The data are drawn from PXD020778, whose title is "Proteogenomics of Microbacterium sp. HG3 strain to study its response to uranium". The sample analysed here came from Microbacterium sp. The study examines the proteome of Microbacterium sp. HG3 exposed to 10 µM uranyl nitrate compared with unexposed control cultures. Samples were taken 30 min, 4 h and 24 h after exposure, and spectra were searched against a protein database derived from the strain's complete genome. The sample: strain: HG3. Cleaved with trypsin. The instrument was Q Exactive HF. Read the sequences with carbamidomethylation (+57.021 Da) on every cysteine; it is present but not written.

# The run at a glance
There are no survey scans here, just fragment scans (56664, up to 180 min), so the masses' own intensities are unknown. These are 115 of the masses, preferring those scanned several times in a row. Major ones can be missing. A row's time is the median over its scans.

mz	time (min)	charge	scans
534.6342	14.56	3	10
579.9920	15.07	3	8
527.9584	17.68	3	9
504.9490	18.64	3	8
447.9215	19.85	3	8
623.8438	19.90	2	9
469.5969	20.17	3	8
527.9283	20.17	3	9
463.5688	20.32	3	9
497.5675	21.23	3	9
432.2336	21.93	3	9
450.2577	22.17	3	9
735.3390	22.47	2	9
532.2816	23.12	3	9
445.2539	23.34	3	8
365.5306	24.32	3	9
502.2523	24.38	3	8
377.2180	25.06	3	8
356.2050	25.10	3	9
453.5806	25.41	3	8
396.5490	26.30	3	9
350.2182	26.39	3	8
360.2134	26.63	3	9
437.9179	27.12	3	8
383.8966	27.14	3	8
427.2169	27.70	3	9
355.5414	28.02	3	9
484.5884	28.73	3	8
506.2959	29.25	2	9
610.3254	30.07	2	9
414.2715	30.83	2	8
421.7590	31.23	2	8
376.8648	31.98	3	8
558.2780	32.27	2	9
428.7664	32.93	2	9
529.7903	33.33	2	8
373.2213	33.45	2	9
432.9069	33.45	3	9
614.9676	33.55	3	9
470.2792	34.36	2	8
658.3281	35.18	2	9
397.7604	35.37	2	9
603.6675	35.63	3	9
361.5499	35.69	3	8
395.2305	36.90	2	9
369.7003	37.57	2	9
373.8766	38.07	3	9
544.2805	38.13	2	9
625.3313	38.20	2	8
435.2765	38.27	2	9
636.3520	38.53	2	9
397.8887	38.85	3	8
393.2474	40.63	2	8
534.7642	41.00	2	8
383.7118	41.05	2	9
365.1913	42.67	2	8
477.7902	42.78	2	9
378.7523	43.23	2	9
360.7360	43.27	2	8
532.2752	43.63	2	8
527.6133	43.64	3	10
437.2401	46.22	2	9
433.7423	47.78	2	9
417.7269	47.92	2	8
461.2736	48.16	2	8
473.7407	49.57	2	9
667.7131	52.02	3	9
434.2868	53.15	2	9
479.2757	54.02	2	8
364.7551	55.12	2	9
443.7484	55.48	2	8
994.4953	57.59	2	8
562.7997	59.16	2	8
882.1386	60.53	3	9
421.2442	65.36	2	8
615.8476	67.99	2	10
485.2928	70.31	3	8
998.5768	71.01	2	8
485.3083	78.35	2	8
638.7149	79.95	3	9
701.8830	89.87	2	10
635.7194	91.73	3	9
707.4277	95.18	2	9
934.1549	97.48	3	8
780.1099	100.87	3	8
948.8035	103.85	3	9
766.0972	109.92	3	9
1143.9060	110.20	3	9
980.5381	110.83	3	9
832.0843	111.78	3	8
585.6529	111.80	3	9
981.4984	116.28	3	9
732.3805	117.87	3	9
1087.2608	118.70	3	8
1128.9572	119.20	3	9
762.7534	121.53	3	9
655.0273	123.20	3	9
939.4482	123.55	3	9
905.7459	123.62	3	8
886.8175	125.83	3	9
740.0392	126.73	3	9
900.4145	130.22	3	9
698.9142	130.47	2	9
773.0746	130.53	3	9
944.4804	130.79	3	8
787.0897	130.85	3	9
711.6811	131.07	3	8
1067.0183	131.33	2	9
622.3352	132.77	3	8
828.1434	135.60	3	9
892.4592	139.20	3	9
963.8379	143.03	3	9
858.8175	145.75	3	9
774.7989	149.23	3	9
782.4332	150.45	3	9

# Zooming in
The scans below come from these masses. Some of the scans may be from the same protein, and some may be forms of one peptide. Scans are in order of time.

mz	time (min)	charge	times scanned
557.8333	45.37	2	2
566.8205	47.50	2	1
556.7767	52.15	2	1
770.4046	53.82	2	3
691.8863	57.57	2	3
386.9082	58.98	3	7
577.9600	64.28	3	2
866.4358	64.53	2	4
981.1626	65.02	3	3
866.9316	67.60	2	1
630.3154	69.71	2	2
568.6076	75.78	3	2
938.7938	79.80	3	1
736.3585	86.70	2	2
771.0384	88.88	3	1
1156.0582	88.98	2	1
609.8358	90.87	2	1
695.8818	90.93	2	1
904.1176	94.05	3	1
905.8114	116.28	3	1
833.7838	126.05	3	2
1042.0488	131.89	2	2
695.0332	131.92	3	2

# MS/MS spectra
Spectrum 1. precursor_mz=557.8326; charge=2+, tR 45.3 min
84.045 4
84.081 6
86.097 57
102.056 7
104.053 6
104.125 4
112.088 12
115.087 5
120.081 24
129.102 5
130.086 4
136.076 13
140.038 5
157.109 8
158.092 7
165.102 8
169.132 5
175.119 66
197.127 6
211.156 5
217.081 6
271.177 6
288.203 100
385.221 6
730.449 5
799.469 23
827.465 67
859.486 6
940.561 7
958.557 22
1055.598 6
ID: RVELLSELR
Assignment confidence: 99%
Protein: UvrABC system protein B (uvrB, A0AAJ5VDQ9, Microbacterium maritypicum)
Ions assigned: y2 288.203 | b7 827.465 | y1 175.119 | imm L/I 86.097 | a7 799.469 | y8 958.557 | imm R-NH3 112.088 | y1-H2O 157.109 | b8 940.561 | imm E 102.056 | y1-NH3 158.092 | b3 385.221 | y2-NH3 271.177 | y7 859.486 | int(SE) 217.081 | y6 730.449 | imm E-H2O 84.045

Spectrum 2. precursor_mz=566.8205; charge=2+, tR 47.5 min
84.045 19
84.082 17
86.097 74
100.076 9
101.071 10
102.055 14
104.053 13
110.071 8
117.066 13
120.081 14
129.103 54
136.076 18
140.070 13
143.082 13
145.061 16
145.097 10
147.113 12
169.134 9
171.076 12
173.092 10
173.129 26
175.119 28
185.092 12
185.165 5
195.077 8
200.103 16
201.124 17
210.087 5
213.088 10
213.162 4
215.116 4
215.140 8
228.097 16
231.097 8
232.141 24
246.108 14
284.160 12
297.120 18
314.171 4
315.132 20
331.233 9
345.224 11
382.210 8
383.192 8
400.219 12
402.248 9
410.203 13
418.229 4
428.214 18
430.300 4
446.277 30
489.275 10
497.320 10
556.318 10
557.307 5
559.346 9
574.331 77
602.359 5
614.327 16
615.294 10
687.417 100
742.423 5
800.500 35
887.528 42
ID: SGTSLIQTIGR
Assignment confidence: 99%
Protein: UvrABC system protein B (uvrB, A0AAJ5VDQ9, Microbacterium maritypicum)
Ions assigned: y6 687.417 | y5 574.331 | imm L/I 86.097 | y8 887.528 | y7 800.500 | y4 446.277 | y1 175.119 | int(SL-CO) 173.129 | y2 232.141 | b4-H2O 315.132 | imm Q-NH3 84.045 | b5-H2O 428.214 | int(SL) 201.124 | b2 145.061 | b3-H2O 228.097 | b3 246.108 | a2 117.066 | int(QTIG) 400.219 | y3 345.224 | y5-H2O 556.318 | imm Q 101.071 | int(TI) 215.140 | y5-NH3 557.307 | y2-NH3 215.116

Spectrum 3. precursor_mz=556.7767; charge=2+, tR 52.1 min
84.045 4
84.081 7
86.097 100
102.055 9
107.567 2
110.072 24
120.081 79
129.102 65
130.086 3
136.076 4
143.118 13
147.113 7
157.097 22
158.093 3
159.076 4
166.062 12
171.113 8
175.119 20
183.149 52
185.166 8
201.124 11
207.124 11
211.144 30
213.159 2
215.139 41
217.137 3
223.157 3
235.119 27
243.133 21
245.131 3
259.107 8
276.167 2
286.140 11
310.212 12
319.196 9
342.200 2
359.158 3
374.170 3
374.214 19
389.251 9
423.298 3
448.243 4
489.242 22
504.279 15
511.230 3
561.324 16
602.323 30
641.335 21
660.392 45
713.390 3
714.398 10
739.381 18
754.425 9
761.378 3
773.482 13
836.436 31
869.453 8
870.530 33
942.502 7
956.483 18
ID: (ac)-SFPHLDAAGR
Assignment confidence: 99%
Ions assigned: imm L/I 86.097 | imm F 120.081 | y8 836.436 | y6 602.323 | imm H 110.072 | y5 489.242 | y1 175.119 | y4 374.214 | y7 739.381 | a1 102.055 | b2-H2O 259.107 | b4 511.230 | y1-NH3 158.093 | b3 374.170
Probably co-isolated: IEPIVLETAK, 2+, precursor 556.83. Ions: y1 147.113 | b2 243.133 | y3 319.196 | y4 448.243 | y5 561.324 | y6 660.392 | y8 870.530

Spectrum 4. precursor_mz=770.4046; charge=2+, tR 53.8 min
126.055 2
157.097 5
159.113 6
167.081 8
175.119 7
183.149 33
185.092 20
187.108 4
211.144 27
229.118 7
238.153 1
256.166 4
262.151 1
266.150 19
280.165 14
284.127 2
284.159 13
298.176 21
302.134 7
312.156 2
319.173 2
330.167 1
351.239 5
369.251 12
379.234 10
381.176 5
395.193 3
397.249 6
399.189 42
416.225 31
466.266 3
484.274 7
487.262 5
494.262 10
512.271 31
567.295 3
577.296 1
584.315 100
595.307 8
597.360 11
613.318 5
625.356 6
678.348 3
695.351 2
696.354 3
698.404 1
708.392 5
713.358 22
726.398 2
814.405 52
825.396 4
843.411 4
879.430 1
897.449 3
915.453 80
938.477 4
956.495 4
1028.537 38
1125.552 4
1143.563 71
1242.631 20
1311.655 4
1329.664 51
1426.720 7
ID: LPSVDLTTEPAPGSR
Assignment confidence: 99%
Ions assigned: y6 584.315 | y9 915.453 | y11 1143.563 | y8 814.405 | y13 1329.664 | y8-NH3++ 399.189 | y10 1028.537 | a2 183.149 | y4 416.225 | b5 512.271 | b2 211.144 | y7 713.358 | b3 298.176 | y12 1242.631 | int(PS) 185.092 | int(PAP) 266.150 | b3-H2O 280.165 | int(PSV) 284.159 | a6 597.360 | b4-H2O 379.234 | b5-H2O 494.262 | int(PS-H2O) 167.081 | int(SVD) 302.134 | a5 484.274 | y14 1426.720 | int(DL) 229.118 | y1 175.119 | b6 625.356 | int(SV-CO) 159.113 | b7-H2O 708.392 | int(PSVDLT) 613.318 | int(PS-CO) 157.097 | y5 487.262 | b9 956.495 | int(SV) 187.108 | y11-H2O 1125.552 | y13-H2O 1311.655 | b9-H2O 938.477 | int(EPAP) 395.193 | y9-H2O 897.449 | b7 726.398 | y3 319.173 | y7-H2O 695.351 | int(DLT-H2O) 312.156 | a7 698.404 | y2 262.151 | int(DLT) 330.167

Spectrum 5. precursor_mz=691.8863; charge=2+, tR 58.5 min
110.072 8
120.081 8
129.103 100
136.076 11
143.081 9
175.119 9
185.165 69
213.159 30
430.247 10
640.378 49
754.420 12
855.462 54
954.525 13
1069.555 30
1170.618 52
ID: VLTDVTNPLTGPR
Assignment confidence: 99%
Protein: Glycerate kinase (F6W70_01965, A0AAD3ZYP9, Microbacterium maritypicum)
Ions assigned: a2 185.165 | y8 855.462 | y11 1170.618 | y6 640.378 | y10 1069.555 | b2 213.159 | y9 954.525 | y7 754.420 | y4 430.247 | y1 175.119

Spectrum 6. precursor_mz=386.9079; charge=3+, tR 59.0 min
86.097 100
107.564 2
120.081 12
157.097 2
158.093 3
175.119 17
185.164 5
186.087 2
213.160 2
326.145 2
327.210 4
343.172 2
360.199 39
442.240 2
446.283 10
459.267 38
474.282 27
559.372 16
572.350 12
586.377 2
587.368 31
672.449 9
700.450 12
ID: RGLFLLVGQR
Assignment confidence: 99%
Protein: 30S ribosomal protein S15 (rpsO, A0ACD4B244, Microbacterium maritypicum)
Ions assigned: imm L/I 86.097 | y3 360.199 | y4 459.267 | b5 587.368 | b4 474.282 | y1 175.119 | a5 559.372 | imm F 120.081 | b6 700.450 | y5 572.350 | int(LV-CO) 185.164 | b3 327.210 | y1-NH3 158.093 | int(GQ) 186.087 | int(VG) 157.097 | y4-NH3 442.240 | y3-NH3 343.172 | int(LV) 213.160

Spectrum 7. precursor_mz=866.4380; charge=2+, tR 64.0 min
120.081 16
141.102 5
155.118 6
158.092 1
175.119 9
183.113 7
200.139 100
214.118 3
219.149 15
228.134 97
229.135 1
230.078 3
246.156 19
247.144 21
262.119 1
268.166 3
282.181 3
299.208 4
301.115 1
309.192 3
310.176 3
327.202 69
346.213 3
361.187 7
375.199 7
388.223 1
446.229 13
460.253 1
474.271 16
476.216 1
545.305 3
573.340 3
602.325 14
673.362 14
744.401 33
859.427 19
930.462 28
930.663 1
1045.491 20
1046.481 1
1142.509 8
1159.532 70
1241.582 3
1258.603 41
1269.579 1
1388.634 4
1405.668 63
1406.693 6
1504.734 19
ID: NIVFVNDADAAGVAEAR
Assignment confidence: 99%
Protein: ROK family protein (F6W70_09005, A0AAD3X4Z5, Microbacterium maritypicum)
Ions assigned: a2 200.139 | b2 228.134 | y12 1159.532 | b3 327.202 | y14 1405.668 | y13 1258.603 | y8 744.401 | y10 930.462 | int(VF) 247.144 | y11 1045.491 | y15 1504.734 | y2 246.156 | y9 859.427 | b4 474.271 | imm F 120.081 | int(VF-CO) 219.149 | y7 673.362 | y6 602.325 | y1 175.119 | y12-NH3 1142.509 | y3 375.199 | int(FVN) 361.187 | a3 299.208 | y14-NH3 1388.634 | b3-H2O 309.192 | int(VFV) 346.213 | b3-NH3 310.176 | y5 545.305 | int(ND) 230.078 | b5 573.340 | y13-NH3 1241.582 | int(VN) 214.118 | int(NDA) 301.115 | int(FVND) 476.216 | int(VFVN) 460.253 | b2 M+1 229.135 | y1-NH3 158.092

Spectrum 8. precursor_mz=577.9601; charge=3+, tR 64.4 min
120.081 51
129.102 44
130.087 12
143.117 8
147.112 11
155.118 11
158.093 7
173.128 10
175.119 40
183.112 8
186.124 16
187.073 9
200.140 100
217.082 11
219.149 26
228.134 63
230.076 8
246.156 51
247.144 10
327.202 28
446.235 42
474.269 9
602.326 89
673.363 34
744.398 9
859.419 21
The same neutral mass as scan 7, at another charge and at about the same time. Recurring here: that scan's b3, b4, y1, y2, y6, y7, y8 and y9.
ID: NIVFVNDADAAGVAEAR
Assignment confidence: 99%
Protein: ROK family protein (F6W70_09005, A0AAD3X4Z5, Microbacterium maritypicum)
Ions assigned: a2 200.140 | y6 602.326 | b2 228.134 | imm F 120.081 | y2 246.156 | y4 446.235 | y1 175.119 | y7 673.363 | b3 327.202 | int(VF-CO) 219.149 | y9 859.419 | int(VF) 247.144 | b4 474.269 | int(DA) 187.073 | y8 744.398 | int(ND) 230.076 | y1-NH3 158.093

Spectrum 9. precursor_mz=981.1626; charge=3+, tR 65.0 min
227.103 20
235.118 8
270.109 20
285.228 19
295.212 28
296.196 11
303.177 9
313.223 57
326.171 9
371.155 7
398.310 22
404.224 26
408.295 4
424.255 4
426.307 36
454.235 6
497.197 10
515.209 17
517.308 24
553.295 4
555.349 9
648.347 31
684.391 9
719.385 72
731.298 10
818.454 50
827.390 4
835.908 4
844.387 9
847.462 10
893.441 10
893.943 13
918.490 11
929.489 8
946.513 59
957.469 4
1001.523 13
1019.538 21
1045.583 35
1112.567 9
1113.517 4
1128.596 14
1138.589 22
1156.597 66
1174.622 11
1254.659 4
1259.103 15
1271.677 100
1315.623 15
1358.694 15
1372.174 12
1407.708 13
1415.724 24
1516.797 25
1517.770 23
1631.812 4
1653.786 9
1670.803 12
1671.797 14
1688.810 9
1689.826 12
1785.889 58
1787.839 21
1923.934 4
ID: KAIIEEYATHPGDTGSPEVQVAMLTQR
Assignment confidence: 99%
Protein: 30S ribosomal protein S15 (rpsO, A0ACD4B244, Microbacterium maritypicum)
Ions assigned: y11 1271.677 | y6 719.385 | b10 1156.597 | y8 946.513 | y17 1785.889 | b3 313.223 | y7 818.454 | b4 426.307 | y9 1045.583 | y5 648.347 | b3-H2O 295.212 | y3 404.224 | y4 517.308 | y13 1415.724 | a4 398.310 | b10-H2O 1138.589 | b9 1019.538 | int(PE) 227.103 | int(PGD) 270.109 | a3 285.228 | int(PGDTGS) 515.209 | y12 1358.694 | y16-NH3 1671.797 | a10 1128.596 | b9-H2O 1001.523 | y17++ M+1 893.943 | b16 1670.803 | y16 M+1 1689.826 | y10 1174.622 | b8 918.490 | b3-NH3 296.196 | b7 847.462 | y17++ 893.441 | b5 555.349 | y2 303.177 | int(PEV) 326.171 | b16-NH3 1653.786 | y16 1688.810 | b6 684.391 | int(HP) 235.118 | y8-NH3 929.489 | int(PGDT) 371.155 | b16++ 835.908 | int(PEVQV) 553.295 | b16-NH3++ 827.390 | y15 1631.812 | y11-NH3 1254.659 | b4-H2O 408.295

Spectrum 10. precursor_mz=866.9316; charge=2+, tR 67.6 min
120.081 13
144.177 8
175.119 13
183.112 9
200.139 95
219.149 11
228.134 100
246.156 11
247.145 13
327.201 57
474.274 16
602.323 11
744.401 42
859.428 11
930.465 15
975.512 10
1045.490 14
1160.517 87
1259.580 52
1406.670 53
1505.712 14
Compared with scan 7, the neutral mass is about 0.99 Da heavier. Recurring here: scan 7's b4, y1, y2, y6, y8, y9, y10 and y11. Moved by the same mass: that scan's y12 to 1160.517, y13 to 1259.580, y15 to 1505.712.
ID: NIVFVN(deam)DADAAGVAEAR
Assignment confidence: 99%
Protein: ROK family protein (F6W70_09005, A0AAD3X4Z5, Microbacterium maritypicum)
Ions assigned: b2 228.134 | a2 200.139 | y12 1160.517 | b3 327.201 | y13 1259.580 | y8 744.401 | b4 474.274 | y10 930.465 | y15 1505.712 | y11 1045.490 | imm F 120.081 | int(VF) 247.145 | y1 175.119 | y2 246.156 | y6 602.323 | y9 859.428 | int(VF-CO) 219.149

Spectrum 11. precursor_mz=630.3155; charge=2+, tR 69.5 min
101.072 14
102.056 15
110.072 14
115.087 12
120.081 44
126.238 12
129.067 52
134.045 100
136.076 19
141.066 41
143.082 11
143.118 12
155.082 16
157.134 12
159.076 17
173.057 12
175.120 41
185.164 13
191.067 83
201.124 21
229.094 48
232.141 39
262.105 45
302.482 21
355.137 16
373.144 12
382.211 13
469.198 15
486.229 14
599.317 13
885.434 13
ID: NNSGIIGAASLAGD
Assignment confidence: 99%
Protein: ROK family protein (F6W70_09005, A0AAD3X4Z5, Microbacterium maritypicum)
Ions assigned: y1 134.045 | y2 191.067 | int(GA) 129.067 | b2 229.094 | y3 262.105 | int(AS-H2O) 141.066 | int(SL) 201.124 | int(AS) 159.076 | b4-H2O 355.137 | b5-NH3 469.198 | int(GA-CO) 101.072 | b5 486.229 | b10 885.434 | b6 599.317 | y2-H2O 173.057 | b4 373.144 | int(AA-CO) 115.087 | int(AA) 143.082

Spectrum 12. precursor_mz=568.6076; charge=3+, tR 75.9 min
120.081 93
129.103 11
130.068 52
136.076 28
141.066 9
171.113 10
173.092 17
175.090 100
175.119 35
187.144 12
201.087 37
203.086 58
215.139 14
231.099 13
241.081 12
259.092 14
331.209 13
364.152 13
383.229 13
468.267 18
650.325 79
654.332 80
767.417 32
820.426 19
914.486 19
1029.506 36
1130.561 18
ID: MAEELTDFLGEHGVR
Assignment confidence: 99%
Protein: UvrABC system protein B (uvrB, A0AAJ5VDQ9, Microbacterium maritypicum)
Ions assigned: a2 175.090 | imm F 120.081 | y6 654.332 | b2 203.086 | int(AE) 201.087 | y9 1029.506 | y1 175.119 | y7 767.417 | y8 914.486 | y4 468.267 | y10 1130.561 | int(AE-CO) 173.092 | int(LT) 215.139 | int(EE) 259.092 | int(EE-CO) 231.099 | int(TDF) 364.152 | y3 331.209 | int(EE-H2O) 241.081 | int(LT-CO) 187.144 | int(LG) 171.113

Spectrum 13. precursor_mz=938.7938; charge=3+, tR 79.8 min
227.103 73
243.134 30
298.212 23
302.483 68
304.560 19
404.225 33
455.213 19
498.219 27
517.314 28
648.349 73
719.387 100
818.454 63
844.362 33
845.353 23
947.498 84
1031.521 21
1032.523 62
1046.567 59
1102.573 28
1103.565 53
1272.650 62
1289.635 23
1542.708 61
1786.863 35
Compared with scan 9, the neutral mass is about 127.11 Da lighter. The peaks in common include that scan's y3, y4, y5, y6 and y7.
ID: AIIEEYATHPGDTGSPEVQ(deam)VAMLTQR
Assignment confidence: 90%
Protein: 30S ribosomal protein S15 (rpsO, A0ACD4B244, Microbacterium maritypicum)
Ions assigned: y6 719.387 | y8 947.498 | y5 648.349 | int(PE) 227.103 | y7 818.454 | y11 1272.650 | b15 1542.708 | y9 1046.567 | y17 1786.863 | y3 404.225 | int(IE) 243.134 | y4 517.314 | b3 298.212 | int(PEVQ(deam)) 455.213

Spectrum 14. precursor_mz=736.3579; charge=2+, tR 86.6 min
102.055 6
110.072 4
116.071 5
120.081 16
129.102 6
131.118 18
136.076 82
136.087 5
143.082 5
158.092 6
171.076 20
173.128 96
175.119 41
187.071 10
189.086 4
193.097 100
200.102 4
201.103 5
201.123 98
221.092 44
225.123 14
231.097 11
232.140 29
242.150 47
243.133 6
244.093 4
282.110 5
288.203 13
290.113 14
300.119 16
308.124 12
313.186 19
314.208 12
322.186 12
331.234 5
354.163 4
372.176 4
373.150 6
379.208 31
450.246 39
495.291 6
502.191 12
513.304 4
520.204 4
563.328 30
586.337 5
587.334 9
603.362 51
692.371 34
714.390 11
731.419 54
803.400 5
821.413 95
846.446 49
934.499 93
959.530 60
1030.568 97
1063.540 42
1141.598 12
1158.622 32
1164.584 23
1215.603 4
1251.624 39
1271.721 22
ID: GYSTEIEELAFGR
Assignment confidence: 99%
Protein: IclR family transcriptional regulator (F6W70_14975, A0AAD3X1U8, Microbacterium maritypicum)
Ions assigned: a2 193.097 | y7 821.413 | y8 934.499 | imm Y 136.076 | b2 221.092 | y9 1063.540 | y1 175.119 | y4 450.246 | y11 1251.624 | y6 692.371 | y3 379.208 | y5 563.328 | y2 232.140 | y10 1164.584 | int(ST-H2O) 171.076 | imm F 120.081 | b3-H2O 290.113 | int(EI-H2O) 225.123 | b3 308.124 | int(TE) 231.097 | y1-NH3 158.092 | int(EI) 243.133 | imm E 102.055 | y7-H2O 803.400 | int(ST) 189.086 | b5-H2O 520.204 | int(EIE) 372.176 | int(EIE-H2O) 354.163
Probably co-isolated: TVLQALDQPALFR, 2+, precursor 736.42. Ions: b2 201.123 | b3 314.208 | y2 322.186 | b5 513.304 | y5 603.362 | y6 731.419 | y7 846.446 | y8 959.530 | y9 1030.568 | y10 1158.622

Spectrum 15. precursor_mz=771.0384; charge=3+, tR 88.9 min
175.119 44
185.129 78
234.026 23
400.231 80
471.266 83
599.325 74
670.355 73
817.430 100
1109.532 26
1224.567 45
ID: ALLSGMTDAQVDEYFAQAPQR
Assignment confidence: 90%
Protein: IclR family transcriptional regulator (F6W70_14975, A0AAD3X1U8, Microbacterium maritypicum)
Ions assigned: y7 817.430 | y4 471.266 | y3 400.231 | b2 185.129 | y5 599.325 | y6 670.355 | y10 1224.567 | y1 175.119 | y9 1109.532

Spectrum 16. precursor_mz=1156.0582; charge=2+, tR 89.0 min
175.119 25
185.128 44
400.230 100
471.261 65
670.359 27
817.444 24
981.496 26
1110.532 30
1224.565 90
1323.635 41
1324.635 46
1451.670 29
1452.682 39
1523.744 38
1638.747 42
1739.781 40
Same neutral mass as scan 15, in a different charge state and at about the same time. Recurring here: scan 15's b2, y1, y3, y4, y6, y7 and y10.
ID: ALLSGMTDAQVDEYFAQAPQR
Assignment confidence: 90%
Protein: IclR family transcriptional regulator (F6W70_14975, A0AAD3X1U8, Microbacterium maritypicum)
Ions assigned: y3 400.230 | y10 1224.565 | y4 471.261 | y11 M+1 1324.635 | b2 185.128 | y11 1323.635 | y12 M+1 1452.682 | y12 1451.670 | y6 670.359 | y1 175.119 | y7 817.444

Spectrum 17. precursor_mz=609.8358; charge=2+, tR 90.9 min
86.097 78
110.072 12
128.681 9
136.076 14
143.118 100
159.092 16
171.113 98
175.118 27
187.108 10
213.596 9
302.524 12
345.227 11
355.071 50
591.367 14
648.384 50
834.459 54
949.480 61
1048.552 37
ID: AVVDWGFVGLR
Assignment confidence: 99%
Ions assigned: a2 143.118 | b2 171.113 | imm L/I 86.097 | y8 949.480 | y7 834.459 | y6 648.384 | y9 1048.552 | y1 175.118 | imm W 159.092 | y5 591.367 | y3 345.227

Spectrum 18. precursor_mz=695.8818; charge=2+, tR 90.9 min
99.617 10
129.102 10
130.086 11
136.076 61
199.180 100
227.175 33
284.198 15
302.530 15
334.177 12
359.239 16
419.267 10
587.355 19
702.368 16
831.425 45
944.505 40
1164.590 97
ID: LLGYLQ(deam)DIDIAR
Assignment confidence: 99%
Protein: 30S ribosomal protein S15 (rpsO, A0ACD4B244, Microbacterium maritypicum)
Ions assigned: a2 199.180 | y10 1164.590 | imm Y 136.076 | y7 831.425 | y8 944.505 | b2 227.175 | y5 587.355 | y3 359.239 | y6 702.368 | b3 284.198 | int(LGY) 334.177

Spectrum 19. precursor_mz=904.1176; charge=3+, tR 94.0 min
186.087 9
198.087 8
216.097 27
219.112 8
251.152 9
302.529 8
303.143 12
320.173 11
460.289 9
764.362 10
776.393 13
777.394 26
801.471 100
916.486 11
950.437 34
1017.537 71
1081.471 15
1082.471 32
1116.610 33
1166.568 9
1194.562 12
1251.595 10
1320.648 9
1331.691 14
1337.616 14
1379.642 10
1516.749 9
ID: YRPEAFGEMIGQSQVTDPLMTALR
Assignment confidence: 99%
Ions assigned: y7 801.471 | y9 1017.537 | b8 950.437 | y10 1116.610 | int(QS) 216.097 | b9 1081.471 | y12 1331.691 | b10 1194.562 | b2-NH3 303.143 | y8 916.486 | b2 320.173 | b12 1379.642 | b6 764.362 | b11 1251.595 | y14 1516.749 | y4 460.289 | int(GQ) 186.087 | a10 1166.568 | int(AF) 219.112 | int(QS-H2O) 198.087

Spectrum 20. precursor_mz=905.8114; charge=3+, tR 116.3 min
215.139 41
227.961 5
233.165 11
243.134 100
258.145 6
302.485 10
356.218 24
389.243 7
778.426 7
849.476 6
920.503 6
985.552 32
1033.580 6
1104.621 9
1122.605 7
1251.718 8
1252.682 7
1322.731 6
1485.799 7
ID: IELFGDEIEALYSLHPLTGEVIEK
Assignment confidence: 90%
Protein: UvrABC system protein B (uvrB, A0AAJ5VDQ9, Microbacterium maritypicum)
Ions assigned: b2 243.134 | a2 215.139 | y9 985.552 | b3 356.218 | y10-H2O 1104.621 | y13 1485.799 | y10 1122.605 | y3 389.243 | y2-H2O 258.145 | y12 1322.731

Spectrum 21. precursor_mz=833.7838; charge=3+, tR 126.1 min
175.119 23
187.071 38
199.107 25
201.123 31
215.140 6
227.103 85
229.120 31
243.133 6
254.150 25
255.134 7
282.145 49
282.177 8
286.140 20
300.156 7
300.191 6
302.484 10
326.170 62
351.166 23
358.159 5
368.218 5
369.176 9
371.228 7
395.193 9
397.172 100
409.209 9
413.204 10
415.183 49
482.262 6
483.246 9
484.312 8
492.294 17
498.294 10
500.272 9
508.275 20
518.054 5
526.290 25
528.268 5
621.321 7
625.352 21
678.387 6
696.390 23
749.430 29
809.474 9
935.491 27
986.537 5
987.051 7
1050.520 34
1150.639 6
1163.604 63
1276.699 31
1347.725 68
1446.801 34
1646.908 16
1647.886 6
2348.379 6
ID: EGLDLPEVSLVAILDADKEGFLR
Assignment confidence: 99%
Protein: UvrABC system protein B (uvrB, A0AAJ5VDQ9, Microbacterium maritypicum)
Ions assigned: b4-H2O 397.172 | int(PE) 227.103 | y12 1347.725 | y10 1163.604 | int(DLP) 326.170 | b3-H2O 282.145 | b4 415.183 | b2 187.071 | y9 1050.520 | y13 1446.801 | int(SL) 201.123 | int(LD) 229.120 | y11 1276.699 | y6 749.430 | y8 935.491 | int(PEVSL) 526.290 | int(PE-CO) 199.107 | y1 175.119 | int(PEVSLV) 625.352 | int(GLD) 286.140 | y4 492.294 | y15 1646.908 | int(PEVS) 413.204 | a5 500.272 | int(SLVA) 371.228 | b3 300.156 | int(VSL) 300.191 | y18++ 986.537 | b5 528.268

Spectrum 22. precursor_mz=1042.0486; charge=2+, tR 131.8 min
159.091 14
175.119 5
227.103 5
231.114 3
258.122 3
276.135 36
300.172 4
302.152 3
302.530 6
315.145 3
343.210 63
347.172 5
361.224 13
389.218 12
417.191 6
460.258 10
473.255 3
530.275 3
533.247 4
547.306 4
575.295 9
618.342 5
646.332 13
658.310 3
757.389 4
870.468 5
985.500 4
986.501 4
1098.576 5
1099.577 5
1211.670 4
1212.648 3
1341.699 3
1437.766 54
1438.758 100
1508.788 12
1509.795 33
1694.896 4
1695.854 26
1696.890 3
ID: AGFIWAPEILDIVEADPAR
Assignment confidence: 99%
Ions assigned: y3 343.210 | y13 1437.766 | b3 276.135 | imm W 159.091 | a4 361.224 | b6 646.332 | y14 1508.788 | b4 389.218 | b5 575.295 | y1 175.119 | y10 M+1 1099.577 | int(PE) 227.103 | y10 1098.576 | a6 618.342 | y8 870.468 | b9 M+1 986.501 | int(IW) 300.172 | y7 757.389 | b9 985.500 | a5 547.306 | y15 1694.896 | y11 1211.670 | y6 658.310 | b3-H2O 258.122

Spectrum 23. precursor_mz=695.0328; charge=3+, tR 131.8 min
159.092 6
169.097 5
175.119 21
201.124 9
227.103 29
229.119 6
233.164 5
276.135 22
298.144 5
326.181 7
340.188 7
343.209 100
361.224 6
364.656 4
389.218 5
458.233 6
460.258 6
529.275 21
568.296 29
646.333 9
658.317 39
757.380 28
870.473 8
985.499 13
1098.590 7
Same neutral mass as scan 22, in a different charge state and at about the same time. Recurring here: scan 22's b4, b6, b9, y1, y3, y6, y7 and y8.
ID: AGFIWAPEILDIVEADPAR
Assignment confidence: 99%
Ions assigned: y3 343.209 | y6 658.317 | int(PEILD) 568.296 | int(PE) 227.103 | y7 757.380 | b3 276.135 | y5 529.275 | y1 175.119 | b9 985.499 | int(LD-CO) 201.124 | b6 646.333 | y8 870.473 | int(PEI) 340.188 | b10 1098.590 | y3-NH3 326.181 | int(LD) 229.119 | a4 361.224 | y4 458.233 | imm W 159.092 | b4 389.218 | int(AP) 169.097

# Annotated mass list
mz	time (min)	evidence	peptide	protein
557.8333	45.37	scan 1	RVELLSELR	uvrB
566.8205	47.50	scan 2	SGTSLIQTIGR	uvrB
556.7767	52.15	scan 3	(ac)-SFPHLDAAGR	-
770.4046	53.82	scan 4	LPSVDLTTEPAPGSR	-
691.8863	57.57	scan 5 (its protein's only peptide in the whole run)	VLTDVTNPLTGPR	Glycerate kinase (A0AAD3ZYP9) (rests on one peptide)
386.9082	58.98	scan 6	RGLFLLVGQR	rpsO
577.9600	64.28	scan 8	NIVFVNDADAAGVAEAR	ROK family protein (A0AAD3X4Z5)
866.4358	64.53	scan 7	NIVFVNDADAAGVAEAR	ROK family protein (A0AAD3X4Z5)
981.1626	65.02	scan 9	KAIIEEYATHPGDTGSPEVQVAMLTQR	rpsO
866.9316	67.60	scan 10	NIVFVN(deam)DADAAGVAEAR	ROK family protein (A0AAD3X4Z5)
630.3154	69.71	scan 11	NNSGIIGAASLAGD	ROK family protein (A0AAD3X4Z5)
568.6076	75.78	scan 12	MAEELTDFLGEHGVR	uvrB
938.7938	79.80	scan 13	AIIEEYATHPGDTGSPEVQ(deam)VAMLTQR	rpsO
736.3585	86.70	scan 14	GYSTEIEELAFGR	IclR family transcriptional regulator (A0AAD3X1U8)
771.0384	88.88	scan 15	ALLSGMTDAQVDEYFAQAPQR	IclR family transcriptional regulator (A0AAD3X1U8)
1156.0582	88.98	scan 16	ALLSGMTDAQVDEYFAQAPQR	IclR family transcriptional regulator (A0AAD3X1U8)
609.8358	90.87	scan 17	AVVDWGFVGLR	-
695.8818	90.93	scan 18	LLGYLQ(deam)DIDIAR	rpsO
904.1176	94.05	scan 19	YRPEAFGEMIGQSQVTDPLMTALR	-
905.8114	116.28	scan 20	IELFGDEIEALYSLHPLTGEVIEK	uvrB
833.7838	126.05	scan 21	EGLDLPEVSLVAILDADKEGFLR	uvrB
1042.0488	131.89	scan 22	AGFIWAPEILDIVEADPAR	-
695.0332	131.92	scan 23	AGFIWAPEILDIVEADPAR	-

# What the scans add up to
- Scans 1, 2, 12, 20 and 21: 5 peptides of UvrABC system protein B (uvrB, A0AAJ5VDQ9, Microbacterium maritypicum). These scans cover residues 218-241, 461-475, 488-496 and 511-544 of its 690 residues.
- Scans 6, 9, 13 and 18: 4 peptides of 30S ribosomal protein S15 (rpsO, A0ACD4B244, Microbacterium maritypicum). These scans cover residues 9-35, 54-63 and 66-77 of its 89 residues.
- Scans 7, 8, 10 and 11: 2 peptides of ROK family protein (F6W70_09005, A0AAD3X4Z5, Microbacterium maritypicum). These scans cover residues 103-119 and 235-248 of its 248 residues.
- Scans 14, 15 and 16: 2 peptides of IclR family transcriptional regulator (F6W70_14975, A0AAD3X1U8, Microbacterium maritypicum). These scans cover residues 147-167 and 190-202 of its 267 residues.